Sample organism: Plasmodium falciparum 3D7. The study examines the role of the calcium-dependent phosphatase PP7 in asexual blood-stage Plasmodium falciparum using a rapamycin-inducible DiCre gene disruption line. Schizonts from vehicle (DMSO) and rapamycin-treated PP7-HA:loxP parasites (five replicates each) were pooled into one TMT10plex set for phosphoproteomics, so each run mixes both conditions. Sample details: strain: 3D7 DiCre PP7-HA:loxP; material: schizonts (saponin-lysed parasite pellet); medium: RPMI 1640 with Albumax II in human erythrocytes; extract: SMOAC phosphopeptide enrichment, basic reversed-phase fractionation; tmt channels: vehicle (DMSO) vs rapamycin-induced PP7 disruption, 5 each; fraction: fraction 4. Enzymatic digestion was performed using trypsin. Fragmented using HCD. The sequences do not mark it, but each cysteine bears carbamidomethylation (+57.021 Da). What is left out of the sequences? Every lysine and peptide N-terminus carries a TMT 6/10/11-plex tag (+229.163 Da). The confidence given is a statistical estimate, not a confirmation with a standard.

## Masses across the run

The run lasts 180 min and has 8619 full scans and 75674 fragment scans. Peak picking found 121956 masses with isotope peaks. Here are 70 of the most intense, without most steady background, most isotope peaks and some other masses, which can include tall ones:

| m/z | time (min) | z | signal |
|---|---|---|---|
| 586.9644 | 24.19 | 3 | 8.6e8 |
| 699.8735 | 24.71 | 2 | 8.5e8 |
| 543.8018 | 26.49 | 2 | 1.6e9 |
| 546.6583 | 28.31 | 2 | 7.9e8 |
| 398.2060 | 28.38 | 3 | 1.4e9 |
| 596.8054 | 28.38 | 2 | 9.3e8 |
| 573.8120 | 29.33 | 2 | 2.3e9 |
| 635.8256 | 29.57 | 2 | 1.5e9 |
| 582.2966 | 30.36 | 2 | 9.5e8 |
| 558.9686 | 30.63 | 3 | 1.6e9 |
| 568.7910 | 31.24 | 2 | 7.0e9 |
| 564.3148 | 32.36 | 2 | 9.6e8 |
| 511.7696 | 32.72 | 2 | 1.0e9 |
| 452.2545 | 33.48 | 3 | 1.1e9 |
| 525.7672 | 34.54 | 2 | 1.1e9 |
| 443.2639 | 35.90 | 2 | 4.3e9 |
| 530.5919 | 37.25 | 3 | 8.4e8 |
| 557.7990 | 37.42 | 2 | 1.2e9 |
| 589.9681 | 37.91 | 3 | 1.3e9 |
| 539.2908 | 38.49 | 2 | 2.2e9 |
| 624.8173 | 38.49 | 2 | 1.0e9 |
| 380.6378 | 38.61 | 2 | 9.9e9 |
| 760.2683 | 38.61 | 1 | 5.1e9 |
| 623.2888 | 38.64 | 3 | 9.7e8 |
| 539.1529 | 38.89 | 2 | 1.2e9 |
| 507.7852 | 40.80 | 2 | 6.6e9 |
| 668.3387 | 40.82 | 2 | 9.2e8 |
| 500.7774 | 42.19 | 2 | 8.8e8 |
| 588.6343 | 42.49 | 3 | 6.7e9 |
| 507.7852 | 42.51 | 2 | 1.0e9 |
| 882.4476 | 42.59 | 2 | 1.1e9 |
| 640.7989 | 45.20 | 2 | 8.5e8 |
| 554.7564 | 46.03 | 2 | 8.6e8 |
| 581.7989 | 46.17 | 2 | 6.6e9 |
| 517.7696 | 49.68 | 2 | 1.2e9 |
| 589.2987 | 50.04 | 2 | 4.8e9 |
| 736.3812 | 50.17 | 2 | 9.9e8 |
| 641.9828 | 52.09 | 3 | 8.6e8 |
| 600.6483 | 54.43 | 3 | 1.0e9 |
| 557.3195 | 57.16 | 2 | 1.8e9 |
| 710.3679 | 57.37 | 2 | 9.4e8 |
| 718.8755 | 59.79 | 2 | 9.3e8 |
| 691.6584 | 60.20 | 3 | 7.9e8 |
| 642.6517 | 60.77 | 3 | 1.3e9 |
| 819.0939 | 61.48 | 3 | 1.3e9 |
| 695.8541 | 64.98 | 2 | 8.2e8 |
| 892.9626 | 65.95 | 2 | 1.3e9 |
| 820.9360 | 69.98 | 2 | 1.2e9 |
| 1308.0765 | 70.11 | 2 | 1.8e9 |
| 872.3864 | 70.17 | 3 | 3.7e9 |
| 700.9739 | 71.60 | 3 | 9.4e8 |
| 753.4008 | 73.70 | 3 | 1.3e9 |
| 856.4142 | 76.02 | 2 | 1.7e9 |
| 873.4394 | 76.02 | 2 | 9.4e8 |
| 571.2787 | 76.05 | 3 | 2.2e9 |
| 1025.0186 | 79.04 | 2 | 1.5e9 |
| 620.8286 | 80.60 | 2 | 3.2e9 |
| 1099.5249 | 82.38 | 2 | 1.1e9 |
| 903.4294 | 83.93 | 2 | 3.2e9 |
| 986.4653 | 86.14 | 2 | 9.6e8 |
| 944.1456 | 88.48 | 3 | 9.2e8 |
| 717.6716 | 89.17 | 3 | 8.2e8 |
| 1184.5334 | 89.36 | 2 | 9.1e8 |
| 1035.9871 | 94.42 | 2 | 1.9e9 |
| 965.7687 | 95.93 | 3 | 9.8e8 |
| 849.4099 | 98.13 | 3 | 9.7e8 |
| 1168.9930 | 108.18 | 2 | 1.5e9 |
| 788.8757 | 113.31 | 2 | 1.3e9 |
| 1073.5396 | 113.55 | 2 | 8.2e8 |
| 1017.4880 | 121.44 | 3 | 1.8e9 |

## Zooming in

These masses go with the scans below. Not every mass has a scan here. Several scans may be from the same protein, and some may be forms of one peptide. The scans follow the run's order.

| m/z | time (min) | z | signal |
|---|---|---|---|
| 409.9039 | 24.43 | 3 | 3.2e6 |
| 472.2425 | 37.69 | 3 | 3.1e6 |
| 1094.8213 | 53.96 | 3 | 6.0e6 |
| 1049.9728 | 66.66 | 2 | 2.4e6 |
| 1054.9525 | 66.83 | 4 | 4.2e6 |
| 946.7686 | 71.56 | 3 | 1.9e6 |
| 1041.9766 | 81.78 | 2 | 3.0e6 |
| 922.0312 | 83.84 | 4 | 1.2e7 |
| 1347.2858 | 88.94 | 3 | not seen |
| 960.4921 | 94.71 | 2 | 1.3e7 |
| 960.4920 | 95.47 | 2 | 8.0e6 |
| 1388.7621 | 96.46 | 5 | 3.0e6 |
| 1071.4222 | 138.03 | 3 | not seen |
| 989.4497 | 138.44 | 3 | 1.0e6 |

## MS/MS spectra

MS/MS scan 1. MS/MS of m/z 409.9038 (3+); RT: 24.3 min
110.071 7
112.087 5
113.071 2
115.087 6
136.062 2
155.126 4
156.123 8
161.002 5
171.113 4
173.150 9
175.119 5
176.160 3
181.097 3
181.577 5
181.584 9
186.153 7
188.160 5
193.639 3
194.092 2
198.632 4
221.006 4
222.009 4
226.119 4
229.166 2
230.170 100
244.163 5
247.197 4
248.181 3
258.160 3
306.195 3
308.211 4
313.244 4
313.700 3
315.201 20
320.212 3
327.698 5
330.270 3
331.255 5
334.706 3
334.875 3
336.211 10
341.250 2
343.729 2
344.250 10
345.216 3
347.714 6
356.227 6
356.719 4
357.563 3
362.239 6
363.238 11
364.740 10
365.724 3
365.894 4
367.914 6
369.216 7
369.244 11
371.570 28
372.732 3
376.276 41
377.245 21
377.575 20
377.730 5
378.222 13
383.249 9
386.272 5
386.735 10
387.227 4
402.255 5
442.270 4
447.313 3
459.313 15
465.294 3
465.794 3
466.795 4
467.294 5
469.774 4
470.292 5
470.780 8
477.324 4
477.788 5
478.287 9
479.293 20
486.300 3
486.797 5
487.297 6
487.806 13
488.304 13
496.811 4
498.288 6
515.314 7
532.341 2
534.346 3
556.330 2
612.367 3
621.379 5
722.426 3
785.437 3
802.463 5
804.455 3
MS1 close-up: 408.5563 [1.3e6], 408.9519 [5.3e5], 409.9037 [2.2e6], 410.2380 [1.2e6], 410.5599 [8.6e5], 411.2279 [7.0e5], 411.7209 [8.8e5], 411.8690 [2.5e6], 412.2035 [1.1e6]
Proposed sequence: FESTSAK
Certainty: 0.85
Protein: Erythrocyte membrane protein 1 (var, A0A191VZC6)
Labelled peaks:
* 230.170 = cleaved tag
* 376.276 = y1
* 478.287 = a2
* 534.346 = y3
* 722.426 = y5
* 447.313 = y2

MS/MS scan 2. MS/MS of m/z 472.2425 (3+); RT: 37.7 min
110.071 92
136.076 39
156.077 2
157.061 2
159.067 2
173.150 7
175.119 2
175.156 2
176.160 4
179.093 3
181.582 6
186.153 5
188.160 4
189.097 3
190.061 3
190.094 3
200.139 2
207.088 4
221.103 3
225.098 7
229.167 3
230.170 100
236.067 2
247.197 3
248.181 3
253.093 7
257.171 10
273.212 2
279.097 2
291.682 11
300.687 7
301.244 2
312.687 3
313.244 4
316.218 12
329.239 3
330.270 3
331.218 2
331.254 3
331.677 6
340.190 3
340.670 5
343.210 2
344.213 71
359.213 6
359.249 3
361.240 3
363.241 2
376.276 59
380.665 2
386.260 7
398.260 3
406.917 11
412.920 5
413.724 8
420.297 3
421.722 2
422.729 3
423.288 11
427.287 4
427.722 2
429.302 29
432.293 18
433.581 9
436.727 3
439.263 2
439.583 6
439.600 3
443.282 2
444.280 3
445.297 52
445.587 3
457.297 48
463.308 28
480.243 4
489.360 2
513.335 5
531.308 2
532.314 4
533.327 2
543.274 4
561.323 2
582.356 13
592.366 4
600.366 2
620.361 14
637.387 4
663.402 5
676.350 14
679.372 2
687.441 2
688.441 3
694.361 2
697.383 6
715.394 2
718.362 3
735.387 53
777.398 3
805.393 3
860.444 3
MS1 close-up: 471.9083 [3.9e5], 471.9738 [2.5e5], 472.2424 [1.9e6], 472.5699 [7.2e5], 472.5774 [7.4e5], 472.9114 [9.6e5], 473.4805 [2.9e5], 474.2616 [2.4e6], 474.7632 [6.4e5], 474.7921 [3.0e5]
Proposed sequence: NIYDHS(ph)K
Certainty: 0.99
Protein: Spindle pole body protein, putative (PF3D7_0303500, O97225)
Labelled peaks:
* 230.170 = cleaved tag
* 110.071 = imm(H)
* 344.213 = b1
* 376.276 = y1
* 735.387 = b4
* 445.297 = y2-H3PO4
* 457.297 = b2
* 136.076 = imm(Y)
* 429.302 = a2
* 620.361 = b3
* 582.356 = y3-H3PO4
* 316.218 = a1
* 291.682 = y3-H3PO4++
* 253.093 = int. DH
* 225.098 = int. DH-CO
* 439.583 = prec-H3PO4+++
* 697.383 = y4-H3PO4
* 340.670 = y3++
* 592.366 = a3
* 543.274 = y2
* 860.444 = y5-H3PO4
* 436.727 = b5++
* 359.249 = y1-NH3
* 718.362 = b4-NH3
* 427.722 = b5-H2O++
* 279.097 = int. YD

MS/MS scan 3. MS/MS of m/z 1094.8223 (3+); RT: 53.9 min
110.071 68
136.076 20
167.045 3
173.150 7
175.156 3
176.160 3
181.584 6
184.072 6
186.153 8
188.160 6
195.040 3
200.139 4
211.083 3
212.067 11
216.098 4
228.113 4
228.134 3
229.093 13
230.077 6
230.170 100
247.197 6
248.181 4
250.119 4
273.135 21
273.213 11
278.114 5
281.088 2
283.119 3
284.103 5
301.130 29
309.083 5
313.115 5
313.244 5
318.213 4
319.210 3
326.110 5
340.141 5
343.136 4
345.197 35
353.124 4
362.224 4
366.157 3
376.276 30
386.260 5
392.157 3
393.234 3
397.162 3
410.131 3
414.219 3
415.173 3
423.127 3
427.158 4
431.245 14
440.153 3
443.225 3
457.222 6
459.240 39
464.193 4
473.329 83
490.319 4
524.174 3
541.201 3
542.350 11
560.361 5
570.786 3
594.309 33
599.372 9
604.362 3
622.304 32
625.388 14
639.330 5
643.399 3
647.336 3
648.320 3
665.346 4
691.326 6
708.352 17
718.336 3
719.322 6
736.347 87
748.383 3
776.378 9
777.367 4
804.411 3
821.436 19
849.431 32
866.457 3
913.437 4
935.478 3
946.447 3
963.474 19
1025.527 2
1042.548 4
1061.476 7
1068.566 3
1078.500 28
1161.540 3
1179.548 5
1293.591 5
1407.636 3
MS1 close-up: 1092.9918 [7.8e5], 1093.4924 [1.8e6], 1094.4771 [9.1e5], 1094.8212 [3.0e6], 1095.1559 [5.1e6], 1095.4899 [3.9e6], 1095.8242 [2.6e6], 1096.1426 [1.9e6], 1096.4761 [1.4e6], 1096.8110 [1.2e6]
Proposed sequence: DNYNINDTNNNNYHYTNNNT(ph)SPK
Certainty: 0.40
Next best: DNYNINDTNNNNYHY(ph)TNNNTSPK (0.25); DNYNINDTNNNNYHYTNNNTS(ph)PK (0.15); DNYNINDTNNNNYHYT(ph)NNNTSPK (0.10)
The doubt is over which residue is modified.
Protein: Spindle pole body protein, putative (PF3D7_0303500, O97225)
Labelled peaks, assuming the first:
* 230.170 = cleaved tag
* 736.347 = b4
* 473.329 = y2
* 110.071 = imm(H)
* 459.240 = b2
* 345.197 = b1
* 594.309 = a3
* 849.431 = b5
* 622.304 = b3
* 376.276 = y1
* 301.130 = int. YH
* 1078.500 = b7
* 273.135 = int. YH-CO
* 136.076 = imm(Y)
* 963.474 = b6
* 821.436 = a5
* 708.352 = a4
* 431.245 = a2
* 229.093 = int. NN
* 542.350 = y3-H2O
* 1061.476 = b7-NH3
* 719.322 = b4-NH3
* 230.077 = int. ND
* 1179.548 = b8
* 1293.591 = b9
* 560.361 = y3
* 278.114 = int. NY
* 250.119 = int. NY-CO
* 216.098 = int. TN
* 343.136 = int. NNN
* 464.193 = int. YHY
* 200.139 = int. NI-CO
* 228.134 = int. NI
* 946.447 = b6-NH3
* 718.336 = b4-H2O
* 643.399 = y4-H3PO4
* 1407.636 = b10
* 935.478 = a6
* 415.173 = int. NYH
* 392.157 = int. NYN
* 1161.540 = b8-H2O

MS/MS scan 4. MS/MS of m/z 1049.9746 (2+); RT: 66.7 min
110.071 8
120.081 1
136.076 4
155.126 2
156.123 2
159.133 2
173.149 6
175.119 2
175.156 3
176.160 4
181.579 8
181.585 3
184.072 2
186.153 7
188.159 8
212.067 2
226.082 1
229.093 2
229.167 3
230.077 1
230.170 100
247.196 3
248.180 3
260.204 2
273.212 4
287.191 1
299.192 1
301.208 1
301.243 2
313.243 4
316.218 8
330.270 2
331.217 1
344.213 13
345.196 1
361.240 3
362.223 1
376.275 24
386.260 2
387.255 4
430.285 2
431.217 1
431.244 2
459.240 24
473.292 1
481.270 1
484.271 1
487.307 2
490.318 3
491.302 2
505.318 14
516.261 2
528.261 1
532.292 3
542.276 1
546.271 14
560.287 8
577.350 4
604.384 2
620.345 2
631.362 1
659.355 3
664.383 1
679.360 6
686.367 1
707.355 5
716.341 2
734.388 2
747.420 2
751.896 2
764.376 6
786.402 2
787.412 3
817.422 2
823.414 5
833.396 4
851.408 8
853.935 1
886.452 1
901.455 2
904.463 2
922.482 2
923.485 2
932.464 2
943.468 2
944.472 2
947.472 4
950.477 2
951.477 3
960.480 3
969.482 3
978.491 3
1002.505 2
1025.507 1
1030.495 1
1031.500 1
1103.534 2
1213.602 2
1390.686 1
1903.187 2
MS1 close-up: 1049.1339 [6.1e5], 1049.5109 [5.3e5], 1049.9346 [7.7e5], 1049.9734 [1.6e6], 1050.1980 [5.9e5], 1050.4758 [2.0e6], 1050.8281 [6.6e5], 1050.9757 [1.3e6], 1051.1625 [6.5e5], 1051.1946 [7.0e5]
Proposed sequence: NDTFGSVTS(ph)M(ox)NDEK
Certainty: 0.50
Next best: NDTFGSVT(ph)SM(ox)NDEK (0.50)
The doubt is over which residue is modified.
Protein: Spindle pole body protein, putative (PF3D7_0303500, O97225)
Labelled peaks, assuming the first:
* 230.170 = cleaved tag
* 376.275 = y1
* 459.240 = b2
* 505.318 = y2
* 344.213 = b1
* 560.287 = b3
* 851.408 = b6
* 316.218 = a1
* 679.360 = a4
* 764.376 = b5
* 823.414 = a6
* 707.355 = b4
* 833.396 = b6-H2O
* 532.292 = a3
* 923.485 = a7 iso1
* 950.477 = b7
* 922.482 = a7
* 734.388 = y4
* 487.307 = y2-H2O
* 620.345 = y3
* 817.422 = y5-CH4SO
* 431.244 = a2
* 932.464 = b7-H2O
* 542.276 = b3-H2O
* 120.081 = imm(F)

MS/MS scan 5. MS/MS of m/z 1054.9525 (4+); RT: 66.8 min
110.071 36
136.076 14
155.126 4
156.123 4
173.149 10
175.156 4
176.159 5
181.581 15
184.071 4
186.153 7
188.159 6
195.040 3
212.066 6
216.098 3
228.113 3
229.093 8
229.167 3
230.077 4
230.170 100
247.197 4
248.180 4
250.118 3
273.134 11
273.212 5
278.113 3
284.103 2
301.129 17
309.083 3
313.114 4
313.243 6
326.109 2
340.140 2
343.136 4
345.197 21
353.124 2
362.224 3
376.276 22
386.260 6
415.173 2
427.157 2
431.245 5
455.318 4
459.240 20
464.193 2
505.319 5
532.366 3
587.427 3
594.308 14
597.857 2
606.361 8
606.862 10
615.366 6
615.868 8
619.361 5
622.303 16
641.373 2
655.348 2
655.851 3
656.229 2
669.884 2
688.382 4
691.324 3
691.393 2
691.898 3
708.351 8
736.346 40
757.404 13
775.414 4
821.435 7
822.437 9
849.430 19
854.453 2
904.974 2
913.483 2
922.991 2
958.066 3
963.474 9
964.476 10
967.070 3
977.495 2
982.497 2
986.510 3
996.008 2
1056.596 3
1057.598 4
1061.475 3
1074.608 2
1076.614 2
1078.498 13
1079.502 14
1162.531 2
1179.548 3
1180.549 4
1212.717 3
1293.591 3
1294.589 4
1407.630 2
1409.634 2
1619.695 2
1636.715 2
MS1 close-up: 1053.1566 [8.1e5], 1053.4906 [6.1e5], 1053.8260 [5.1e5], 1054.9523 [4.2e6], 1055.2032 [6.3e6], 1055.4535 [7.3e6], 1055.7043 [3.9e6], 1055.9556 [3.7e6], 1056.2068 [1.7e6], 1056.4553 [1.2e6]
Proposed sequence: DNYNINDTNNNNYHYTNNNT(ph)S(ph)PKSS(ph)NEK
Certainty: 0.20
Next best: DNYNINDTNNNNYHY(ph)TNNNTS(ph)PKSS(ph)NEK (0.15); DNYNINDTNNNNY(ph)HYTNNNTS(ph)PKSS(ph)NEK (0.15); DNYNINDTNNNNYHYT(ph)NNNTS(ph)PKSS(ph)NEK (0.15)
The doubt is over which residue is modified.
Protein: Spindle pole body protein, putative (PF3D7_0303500, O97225), if the peptide is right
Labelled peaks, assuming the first:
* 230.170 = cleaved tag
* 736.346 = b4
* 110.071 = imm(H)
* 376.276 = y1
* 345.197 = b1
* 459.240 = b2
* 849.430 = b5
* 622.303 = b3
* 1079.502 = b7 iso1
* 594.308 = a3
* 136.076 = imm(Y)
* 1078.498 = b7
* 964.476 = b6 iso1
* 963.474 = b6
* 708.351 = a4
* 615.868 = y7-H3PO4++ iso1
* 821.435 = a5
* 615.366 = y7-H3PO4++
* 505.319 = y2
* 431.245 = a2
* 619.361 = y3
* 688.382 = y4-H3PO4
* 343.136 = int. NNN
* 775.414 = y5-H3PO4
* 1180.549 = b8 iso1
* 1294.589 = b9 iso1
* 1061.475 = b7-NH3
* 1179.548 = b8
* 655.851 = y7-H2O++ iso1
* 1293.591 = b9
* 1162.531 = b8-NH3
* 1407.630 = b10
* 415.173 = int. NYH
* 655.348 = y7-H2O++
* 464.193 = int. YHY

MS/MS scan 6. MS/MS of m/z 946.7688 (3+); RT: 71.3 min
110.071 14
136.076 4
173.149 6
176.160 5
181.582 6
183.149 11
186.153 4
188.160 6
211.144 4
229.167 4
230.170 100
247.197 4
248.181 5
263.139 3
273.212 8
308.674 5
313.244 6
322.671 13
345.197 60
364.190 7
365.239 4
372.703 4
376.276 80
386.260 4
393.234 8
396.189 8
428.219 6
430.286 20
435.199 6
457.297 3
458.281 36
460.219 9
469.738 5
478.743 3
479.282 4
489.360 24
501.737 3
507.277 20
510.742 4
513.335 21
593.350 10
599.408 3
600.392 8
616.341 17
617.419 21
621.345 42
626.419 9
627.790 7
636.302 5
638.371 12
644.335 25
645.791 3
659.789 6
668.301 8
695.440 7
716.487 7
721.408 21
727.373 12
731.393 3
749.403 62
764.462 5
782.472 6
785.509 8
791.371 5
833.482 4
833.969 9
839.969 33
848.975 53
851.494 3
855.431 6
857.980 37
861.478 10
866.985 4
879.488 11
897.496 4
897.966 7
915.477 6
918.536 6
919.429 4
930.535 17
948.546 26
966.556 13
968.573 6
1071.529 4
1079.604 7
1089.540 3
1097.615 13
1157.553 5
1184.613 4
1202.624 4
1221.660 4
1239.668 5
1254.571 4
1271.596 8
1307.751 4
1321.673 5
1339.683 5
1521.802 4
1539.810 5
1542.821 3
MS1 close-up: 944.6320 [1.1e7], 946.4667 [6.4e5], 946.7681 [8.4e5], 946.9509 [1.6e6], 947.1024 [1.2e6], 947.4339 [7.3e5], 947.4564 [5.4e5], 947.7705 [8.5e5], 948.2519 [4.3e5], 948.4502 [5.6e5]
Proposed sequence: YNHM(ox)QTSNNPIES(ph)NS(ph)VQIK
Certainty: 0.98
Protein: Spindle pole body protein, putative (PF3D7_0303500, O97225)
Labelled peaks:
* 230.170 = cleaved tag
* 376.276 = y1
* 644.335 = b3
* 489.360 = y2
* 617.419 = y3
* 507.277 = b2
* 616.341 = a3
* 110.071 = imm(H)
* 322.671 = b3++
* 727.373 = b4-CH4SO
* 460.219 = b5++
* 785.509 = y5-H3PO4
* 600.392 = y3-NH3
* 1271.596 = b9-CH4SO
* 396.189 = b4++
* 393.234 = b1
* 668.301 = b9++
* 716.487 = y4
* 855.431 = b5-CH4SO
* 659.789 = b9-NH3++
* 791.371 = b4
* 1157.553 = b8-CH4SO
* 479.282 = a2
* 365.239 = a1
* 919.429 = b5
* 136.076 = imm(Y)
* 510.742 = b6++
* 599.408 = y3-H2O
* 501.737 = b6-H2O++

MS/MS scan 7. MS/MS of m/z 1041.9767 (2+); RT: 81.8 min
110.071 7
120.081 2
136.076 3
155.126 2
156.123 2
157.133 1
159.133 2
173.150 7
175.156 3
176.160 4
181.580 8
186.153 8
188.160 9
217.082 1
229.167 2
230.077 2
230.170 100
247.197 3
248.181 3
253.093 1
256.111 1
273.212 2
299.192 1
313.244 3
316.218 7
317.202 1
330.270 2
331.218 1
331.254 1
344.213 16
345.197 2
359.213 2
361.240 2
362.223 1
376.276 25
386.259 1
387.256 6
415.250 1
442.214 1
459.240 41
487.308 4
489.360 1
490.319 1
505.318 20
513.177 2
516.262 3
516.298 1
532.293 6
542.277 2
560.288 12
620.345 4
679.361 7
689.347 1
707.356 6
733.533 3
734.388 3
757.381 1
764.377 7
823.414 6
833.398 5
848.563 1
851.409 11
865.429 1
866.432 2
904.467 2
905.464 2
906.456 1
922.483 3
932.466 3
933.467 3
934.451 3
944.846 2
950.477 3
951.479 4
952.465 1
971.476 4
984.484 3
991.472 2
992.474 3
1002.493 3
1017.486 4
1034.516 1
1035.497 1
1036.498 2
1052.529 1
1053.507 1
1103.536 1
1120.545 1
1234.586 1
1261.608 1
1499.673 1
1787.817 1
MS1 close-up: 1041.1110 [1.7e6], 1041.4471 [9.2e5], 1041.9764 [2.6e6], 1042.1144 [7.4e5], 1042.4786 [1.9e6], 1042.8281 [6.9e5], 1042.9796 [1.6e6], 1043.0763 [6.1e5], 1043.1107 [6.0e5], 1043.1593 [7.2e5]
Proposed sequence: NDTFGSVT(ph)SMNDEK
Certainty: 0.70
Next best: NDTFGSVTS(ph)MNDEK (0.25)
The doubt is over which residue is modified.
Protein: Spindle pole body protein, putative (PF3D7_0303500, O97225)
Labelled peaks, assuming the first:
* 230.170 = cleaved tag
* 459.240 = b2
* 376.276 = y1
* 505.318 = y2
* 344.213 = b1
* 560.288 = b3
* 851.409 = b6
* 764.377 = b5
* 316.218 = a1
* 679.361 = a4
* 823.414 = a6
* 707.356 = b4
* 532.293 = a3
* 833.398 = b6-H2O
* 487.308 = y2-H2O
* 620.345 = y3
* 951.479 = b7 iso1
* 950.477 = b7
* 922.483 = a7
* 934.451 = y6-H2O
* 933.467 = b7-H2O iso1
* 734.388 = y4
* 932.466 = b7-H2O
* 120.081 = imm(F)
* 542.277 = b3-H2O
* 230.077 = int. ND
* 865.429 = y5
* 1120.545 = b9-H3PO4
* 689.347 = b4-H2O
* 442.214 = b2-NH3
* 1035.497 = y7-H3PO4
* 952.465 = y6
* 217.082 = int. DT

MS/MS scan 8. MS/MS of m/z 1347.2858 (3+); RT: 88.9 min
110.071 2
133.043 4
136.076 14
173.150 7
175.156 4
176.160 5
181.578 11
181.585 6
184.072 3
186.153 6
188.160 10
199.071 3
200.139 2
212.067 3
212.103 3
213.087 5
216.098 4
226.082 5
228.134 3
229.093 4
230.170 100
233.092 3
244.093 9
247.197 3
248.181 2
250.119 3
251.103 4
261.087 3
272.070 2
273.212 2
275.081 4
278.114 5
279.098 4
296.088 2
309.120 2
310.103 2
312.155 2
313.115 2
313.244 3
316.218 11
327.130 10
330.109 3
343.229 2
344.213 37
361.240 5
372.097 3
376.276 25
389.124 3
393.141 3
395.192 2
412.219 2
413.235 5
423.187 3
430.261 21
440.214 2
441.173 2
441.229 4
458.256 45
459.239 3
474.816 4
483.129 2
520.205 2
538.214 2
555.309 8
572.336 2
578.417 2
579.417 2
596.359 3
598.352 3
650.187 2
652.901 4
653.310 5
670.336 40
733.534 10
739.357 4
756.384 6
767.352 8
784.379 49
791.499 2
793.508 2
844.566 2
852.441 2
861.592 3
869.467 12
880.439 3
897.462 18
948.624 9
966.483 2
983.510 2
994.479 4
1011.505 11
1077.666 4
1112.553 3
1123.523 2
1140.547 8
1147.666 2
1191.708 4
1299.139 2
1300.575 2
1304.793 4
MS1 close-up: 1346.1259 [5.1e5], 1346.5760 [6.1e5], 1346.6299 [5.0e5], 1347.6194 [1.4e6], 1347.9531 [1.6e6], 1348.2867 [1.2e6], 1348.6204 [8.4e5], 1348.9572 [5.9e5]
Proposed sequence: unidentified

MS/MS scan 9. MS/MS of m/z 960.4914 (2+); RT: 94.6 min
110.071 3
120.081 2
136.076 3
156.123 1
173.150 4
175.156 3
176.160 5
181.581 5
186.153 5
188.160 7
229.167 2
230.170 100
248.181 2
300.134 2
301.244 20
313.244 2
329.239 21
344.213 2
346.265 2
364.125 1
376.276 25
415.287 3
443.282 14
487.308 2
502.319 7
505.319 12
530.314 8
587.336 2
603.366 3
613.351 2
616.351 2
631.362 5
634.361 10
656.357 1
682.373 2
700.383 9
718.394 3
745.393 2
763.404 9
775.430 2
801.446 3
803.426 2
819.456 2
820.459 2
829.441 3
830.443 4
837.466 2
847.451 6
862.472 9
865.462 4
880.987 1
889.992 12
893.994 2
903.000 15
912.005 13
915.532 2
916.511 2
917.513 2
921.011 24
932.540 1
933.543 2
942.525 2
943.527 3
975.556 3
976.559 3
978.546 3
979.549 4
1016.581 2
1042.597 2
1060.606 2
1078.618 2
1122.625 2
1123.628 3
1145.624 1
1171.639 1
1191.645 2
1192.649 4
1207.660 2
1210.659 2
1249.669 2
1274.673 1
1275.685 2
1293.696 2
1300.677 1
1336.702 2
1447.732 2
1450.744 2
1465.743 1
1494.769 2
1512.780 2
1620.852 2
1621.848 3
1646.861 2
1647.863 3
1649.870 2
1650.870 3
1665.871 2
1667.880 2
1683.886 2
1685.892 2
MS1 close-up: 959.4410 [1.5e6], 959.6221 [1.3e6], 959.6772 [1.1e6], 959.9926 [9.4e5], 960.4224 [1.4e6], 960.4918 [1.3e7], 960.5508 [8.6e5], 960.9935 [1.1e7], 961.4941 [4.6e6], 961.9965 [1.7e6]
Proposed sequence: VNSTS(ph)FIVEEEK
Certainty: 0.98
Protein: Syntaxin, Qa-SNARE family (PF3D7_1210100, Q8I5U8)
Labelled peaks:
* 230.170 = cleaved tag
* 376.276 = y1
* 329.239 = b1
* 301.244 = a1
* 443.282 = b2
* 505.319 = y2
* 634.361 = y3
* 763.404 = y4
* 700.383 = b5-H3PO4
* 862.472 = y5
* 530.314 = b3
* 502.319 = a3
* 847.451 = b6-H3PO4
* 631.362 = b4
* 603.366 = a4
* 976.559 = y6 iso1
* 1123.628 = y7 iso1
* 975.556 = y6
* 415.287 = a2
* 616.351 = y3-H2O
* 1122.625 = y7
* 745.393 = y4-H2O
* 120.081 = imm(F)
* 1191.645 = y8-H3PO4
* 613.351 = b4-H2O
* 487.308 = y2-H2O

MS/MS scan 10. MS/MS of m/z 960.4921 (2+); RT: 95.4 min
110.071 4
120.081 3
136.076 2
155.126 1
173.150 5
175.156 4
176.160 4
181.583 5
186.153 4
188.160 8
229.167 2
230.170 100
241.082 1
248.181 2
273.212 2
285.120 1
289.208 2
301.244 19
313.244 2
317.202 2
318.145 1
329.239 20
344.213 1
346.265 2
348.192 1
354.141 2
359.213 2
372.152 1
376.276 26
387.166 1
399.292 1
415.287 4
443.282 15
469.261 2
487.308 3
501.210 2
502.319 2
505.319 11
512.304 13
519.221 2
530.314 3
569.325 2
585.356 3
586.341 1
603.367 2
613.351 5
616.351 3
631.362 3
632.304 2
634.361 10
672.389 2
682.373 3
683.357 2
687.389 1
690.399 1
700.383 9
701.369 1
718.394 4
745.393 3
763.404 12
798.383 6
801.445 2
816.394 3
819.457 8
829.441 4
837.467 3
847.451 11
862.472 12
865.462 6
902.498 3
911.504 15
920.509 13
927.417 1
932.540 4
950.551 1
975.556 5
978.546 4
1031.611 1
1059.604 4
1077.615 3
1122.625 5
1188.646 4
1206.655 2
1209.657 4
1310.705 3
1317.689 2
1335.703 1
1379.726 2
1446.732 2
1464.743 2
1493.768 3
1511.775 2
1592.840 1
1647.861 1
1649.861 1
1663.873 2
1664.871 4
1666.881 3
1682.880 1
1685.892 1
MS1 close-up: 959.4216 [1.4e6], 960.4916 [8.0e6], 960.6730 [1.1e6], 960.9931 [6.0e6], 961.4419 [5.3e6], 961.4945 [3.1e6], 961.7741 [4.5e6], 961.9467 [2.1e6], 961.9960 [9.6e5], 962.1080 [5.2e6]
Same precursor as scan 9. A modification may sit on another residue here, which would move the fragments between the two sites. Recurring here: that scan's b2, y1, y2, y3, y4, y5, y6 and y7.
Proposed sequence: VNS(ph)TSFIVEEEK
Certainty: 0.75
Next best: VNST(ph)SFIVEEEK (0.10); VNSTS(ph)FIVEEEK (0.10)
The doubt is over which residue is modified.
Protein: Syntaxin, Qa-SNARE family (PF3D7_1210100, Q8I5U8)
Labelled peaks, assuming the first:
* 230.170 = cleaved tag
* 376.276 = y1
* 329.239 = b1
* 301.244 = a1
* 443.282 = b2
* 911.504 = prec-H3PO4++
* 512.304 = b3-H3PO4
* 862.472 = y5
* 763.404 = y4
* 505.319 = y2
* 847.451 = b6-H3PO4
* 634.361 = y3
* 700.383 = b5-H3PO4
* 975.556 = y6
* 613.351 = b4-H3PO4
* 1122.625 = y7
* 1059.604 = b8-H3PO4
* 1209.657 = y8
* 415.287 = a2
* 1188.646 = b9-H3PO4
* 1493.768 = y11-H3PO4
* 120.081 = imm(F)
* 616.351 = y3-H2O
* 745.393 = y4-H2O
* 1310.705 = y9
* 487.308 = y2-H2O
* 1317.689 = b10-H3PO4
* 1379.726 = y10-H3PO4
* 1446.732 = b11-H3PO4
* 927.417 = b6-H2O
* 348.192 = int. SFI

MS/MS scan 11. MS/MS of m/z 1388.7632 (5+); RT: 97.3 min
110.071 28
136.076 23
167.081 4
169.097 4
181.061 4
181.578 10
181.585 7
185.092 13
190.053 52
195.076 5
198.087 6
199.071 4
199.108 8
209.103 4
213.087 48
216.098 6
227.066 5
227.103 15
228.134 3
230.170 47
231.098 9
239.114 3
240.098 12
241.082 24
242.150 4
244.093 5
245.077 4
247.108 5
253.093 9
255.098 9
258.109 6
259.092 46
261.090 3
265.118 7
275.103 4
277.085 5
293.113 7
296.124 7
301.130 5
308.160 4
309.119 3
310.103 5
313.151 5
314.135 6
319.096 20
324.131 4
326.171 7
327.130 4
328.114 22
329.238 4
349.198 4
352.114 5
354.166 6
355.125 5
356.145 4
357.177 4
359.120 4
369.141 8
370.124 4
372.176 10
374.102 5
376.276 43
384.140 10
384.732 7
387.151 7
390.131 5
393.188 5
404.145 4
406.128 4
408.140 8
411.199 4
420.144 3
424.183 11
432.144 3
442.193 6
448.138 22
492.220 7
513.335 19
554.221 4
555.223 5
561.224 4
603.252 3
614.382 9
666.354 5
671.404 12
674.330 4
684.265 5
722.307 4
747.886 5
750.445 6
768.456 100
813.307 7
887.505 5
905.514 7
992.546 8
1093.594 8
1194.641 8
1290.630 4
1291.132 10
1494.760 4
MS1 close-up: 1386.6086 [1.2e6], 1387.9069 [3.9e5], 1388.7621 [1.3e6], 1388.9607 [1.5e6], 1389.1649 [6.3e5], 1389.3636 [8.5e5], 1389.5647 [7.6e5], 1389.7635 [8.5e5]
Proposed sequence: unknown

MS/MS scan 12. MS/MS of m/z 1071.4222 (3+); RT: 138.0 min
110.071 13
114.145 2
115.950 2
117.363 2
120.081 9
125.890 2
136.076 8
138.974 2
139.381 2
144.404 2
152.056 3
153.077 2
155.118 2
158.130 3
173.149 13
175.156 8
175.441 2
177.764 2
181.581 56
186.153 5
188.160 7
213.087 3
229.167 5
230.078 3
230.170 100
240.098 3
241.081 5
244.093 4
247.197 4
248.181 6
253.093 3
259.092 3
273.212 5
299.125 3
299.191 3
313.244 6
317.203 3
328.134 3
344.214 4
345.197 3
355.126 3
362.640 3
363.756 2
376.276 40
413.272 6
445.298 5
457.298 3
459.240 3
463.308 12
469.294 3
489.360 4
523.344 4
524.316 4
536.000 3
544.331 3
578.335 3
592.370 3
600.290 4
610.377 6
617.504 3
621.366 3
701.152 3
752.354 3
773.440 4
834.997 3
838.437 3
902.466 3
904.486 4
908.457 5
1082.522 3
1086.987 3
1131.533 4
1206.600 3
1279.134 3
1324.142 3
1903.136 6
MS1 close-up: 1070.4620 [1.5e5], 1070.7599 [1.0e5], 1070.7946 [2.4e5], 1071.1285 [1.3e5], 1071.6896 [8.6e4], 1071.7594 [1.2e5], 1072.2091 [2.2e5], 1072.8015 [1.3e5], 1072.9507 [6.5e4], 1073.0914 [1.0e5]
Proposed sequence: no confident match

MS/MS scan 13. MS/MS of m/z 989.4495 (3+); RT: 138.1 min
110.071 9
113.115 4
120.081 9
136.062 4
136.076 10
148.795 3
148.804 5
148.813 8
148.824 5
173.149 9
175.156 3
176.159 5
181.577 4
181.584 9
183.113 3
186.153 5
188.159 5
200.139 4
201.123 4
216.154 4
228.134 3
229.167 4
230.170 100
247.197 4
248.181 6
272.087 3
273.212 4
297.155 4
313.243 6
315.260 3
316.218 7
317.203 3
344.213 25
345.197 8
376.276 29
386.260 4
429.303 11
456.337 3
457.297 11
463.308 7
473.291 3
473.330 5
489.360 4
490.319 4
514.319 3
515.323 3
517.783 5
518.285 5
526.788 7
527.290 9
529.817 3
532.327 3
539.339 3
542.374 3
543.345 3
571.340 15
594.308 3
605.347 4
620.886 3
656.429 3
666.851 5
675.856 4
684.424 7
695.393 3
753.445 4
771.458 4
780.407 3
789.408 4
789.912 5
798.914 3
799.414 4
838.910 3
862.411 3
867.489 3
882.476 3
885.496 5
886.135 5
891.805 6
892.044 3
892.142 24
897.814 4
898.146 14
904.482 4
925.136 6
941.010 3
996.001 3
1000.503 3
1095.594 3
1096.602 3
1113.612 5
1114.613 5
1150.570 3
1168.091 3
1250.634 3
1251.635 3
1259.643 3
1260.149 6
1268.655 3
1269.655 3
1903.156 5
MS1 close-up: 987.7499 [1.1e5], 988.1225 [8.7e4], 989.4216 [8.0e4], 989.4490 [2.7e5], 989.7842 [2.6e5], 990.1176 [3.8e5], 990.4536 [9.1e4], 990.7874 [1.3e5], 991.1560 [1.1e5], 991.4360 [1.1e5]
Proposed sequence: NINLSNIDLDS(ph)IDNS(ph)RYS(ph)SK
Certainty: 0.75
Next best: NINLSNIDLDS(ph)IDNSRY(ph)S(ph)SK (0.05); NINLSNIDLDSIDNS(ph)RY(ph)S(ph)SK (0.05)
The doubt is over which residue is modified.
Protein: Spindle pole body protein, putative (PF3D7_0303500, O97225)
Labelled peaks, assuming the first:
* 230.170 = cleaved tag
* 376.276 = y1
* 344.213 = b1
* 571.340 = b3
* 457.297 = b2
* 429.303 = a2
* 136.076 = imm(Y)
* 684.424 = b4
* 463.308 = y2
* 316.218 = a1
* 885.496 = b6
* 1114.613 = b8 iso1
* 1113.612 = b8
* 771.458 = b5
* 753.445 = b5-H2O
* 867.489 = b6-H2O
* 695.393 = y4-H3PO4
* 1096.602 = b8-H2O iso1
* 656.429 = a4
* 1095.594 = b8-H2O
* 543.345 = a3
* 532.327 = y3-H3PO4

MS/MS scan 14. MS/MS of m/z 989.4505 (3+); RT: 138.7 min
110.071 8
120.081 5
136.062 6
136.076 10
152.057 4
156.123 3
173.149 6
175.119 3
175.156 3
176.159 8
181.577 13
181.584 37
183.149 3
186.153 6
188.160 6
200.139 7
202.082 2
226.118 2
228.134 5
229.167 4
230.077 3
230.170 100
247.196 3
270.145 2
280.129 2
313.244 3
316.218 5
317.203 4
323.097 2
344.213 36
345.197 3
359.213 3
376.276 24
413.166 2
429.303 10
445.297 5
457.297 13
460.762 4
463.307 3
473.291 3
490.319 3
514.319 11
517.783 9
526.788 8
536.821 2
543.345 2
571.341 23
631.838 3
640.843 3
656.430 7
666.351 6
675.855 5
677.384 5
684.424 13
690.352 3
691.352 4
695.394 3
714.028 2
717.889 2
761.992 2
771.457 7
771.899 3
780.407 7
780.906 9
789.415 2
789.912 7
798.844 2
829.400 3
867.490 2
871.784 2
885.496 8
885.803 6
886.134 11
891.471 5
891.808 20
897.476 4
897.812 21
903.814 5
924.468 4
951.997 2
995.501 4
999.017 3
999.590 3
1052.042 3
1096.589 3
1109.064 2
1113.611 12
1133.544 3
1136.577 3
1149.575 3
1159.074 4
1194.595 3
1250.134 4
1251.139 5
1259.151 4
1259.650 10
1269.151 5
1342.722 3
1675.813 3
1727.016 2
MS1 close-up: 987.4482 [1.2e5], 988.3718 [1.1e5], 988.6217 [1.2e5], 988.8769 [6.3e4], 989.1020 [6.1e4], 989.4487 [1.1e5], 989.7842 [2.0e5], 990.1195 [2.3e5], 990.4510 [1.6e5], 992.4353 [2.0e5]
Proposed sequence: NINLSNIDLDS(ph)IDNS(ph)RYS(ph)SK
Certainty: 0.40
Next best: NINLSNIDLDS(ph)IDNS(ph)RYSS(ph)K (0.20); NINLSNIDLDSIDNS(ph)RY(ph)S(ph)SK (0.05); NINLSNIDLDS(ph)IDNSRY(ph)S(ph)SK (0.05)
The doubt is over which residue is modified.
Protein: Spindle pole body protein, putative (PF3D7_0303500, O97225), if the peptide is right
Labelled peaks, assuming the first:
* 230.170 = cleaved tag
* 344.213 = b1
* 376.276 = y1
* 571.341 = b3
* 684.424 = b4
* 457.297 = b2
* 1113.611 = b8
* 429.303 = a2
* 136.076 = imm(Y)
* 885.496 = b6
* 771.457 = b5
* 656.430 = a4
* 316.218 = a1
* 445.297 = y2-H2O
* 463.307 = y2
* 695.394 = y4-H3PO4
* 1096.589 = b8-NH3
* 867.490 = b6-H2O
* 543.345 = a3

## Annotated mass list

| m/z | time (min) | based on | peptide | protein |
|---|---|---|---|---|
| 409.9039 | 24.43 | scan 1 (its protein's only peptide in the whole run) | FESTSAK | var (rests on one peptide) |
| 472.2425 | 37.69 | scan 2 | NIYDHS(ph)K | Spindle pole body protein, putative (O97225) |
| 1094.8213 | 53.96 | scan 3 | DNYNINDTNNNNYHYTNNNT(ph)SPK (site uncertain) | Spindle pole body protein, putative (O97225) |
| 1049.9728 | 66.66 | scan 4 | NDTFGSVTS(ph)M(ox)NDEK (site uncertain) | Spindle pole body protein, putative (O97225) |
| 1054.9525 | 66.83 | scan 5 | DNYNINDTNNNNYHYTNNNT(ph)S(ph)PKSS(ph)NEK (only a guess) | Spindle pole body protein, putative (O97225), if the peptide is right |
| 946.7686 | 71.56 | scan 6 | YNHM(ox)QTSNNPIES(ph)NS(ph)VQIK | Spindle pole body protein, putative (O97225) |
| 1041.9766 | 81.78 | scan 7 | NDTFGSVT(ph)SMNDEK (site uncertain) | Spindle pole body protein, putative (O97225) |
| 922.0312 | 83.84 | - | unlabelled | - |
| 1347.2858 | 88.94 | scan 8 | unlabelled | - |
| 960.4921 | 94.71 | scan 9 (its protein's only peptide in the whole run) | VNSTS(ph)FIVEEEK | Syntaxin, Qa-SNARE family (Q8I5U8) (rests on one peptide) |
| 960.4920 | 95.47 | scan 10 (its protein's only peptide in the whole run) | VNS(ph)TSFIVEEEK (site uncertain) | Syntaxin, Qa-SNARE family (Q8I5U8) (rests on one peptide) |
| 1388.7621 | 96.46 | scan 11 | unlabelled | - |
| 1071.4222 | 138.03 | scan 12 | unlabelled | - |
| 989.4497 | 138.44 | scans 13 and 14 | NINLSNIDLDS(ph)IDNS(ph)RYS(ph)SK (site uncertain) | Spindle pole body protein, putative (O97225) |

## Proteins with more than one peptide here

- Scans 2, 3, 4, 6, 7 and 13: 5 peptides of Spindle pole body protein, putative (PF3D7_0303500, O97225). These scans cover residues 169-182, 699-705, 1953-1971, 2087-2109 and 2204-2223 of its 2226 residues. Scans 5 and 14 may belong here too.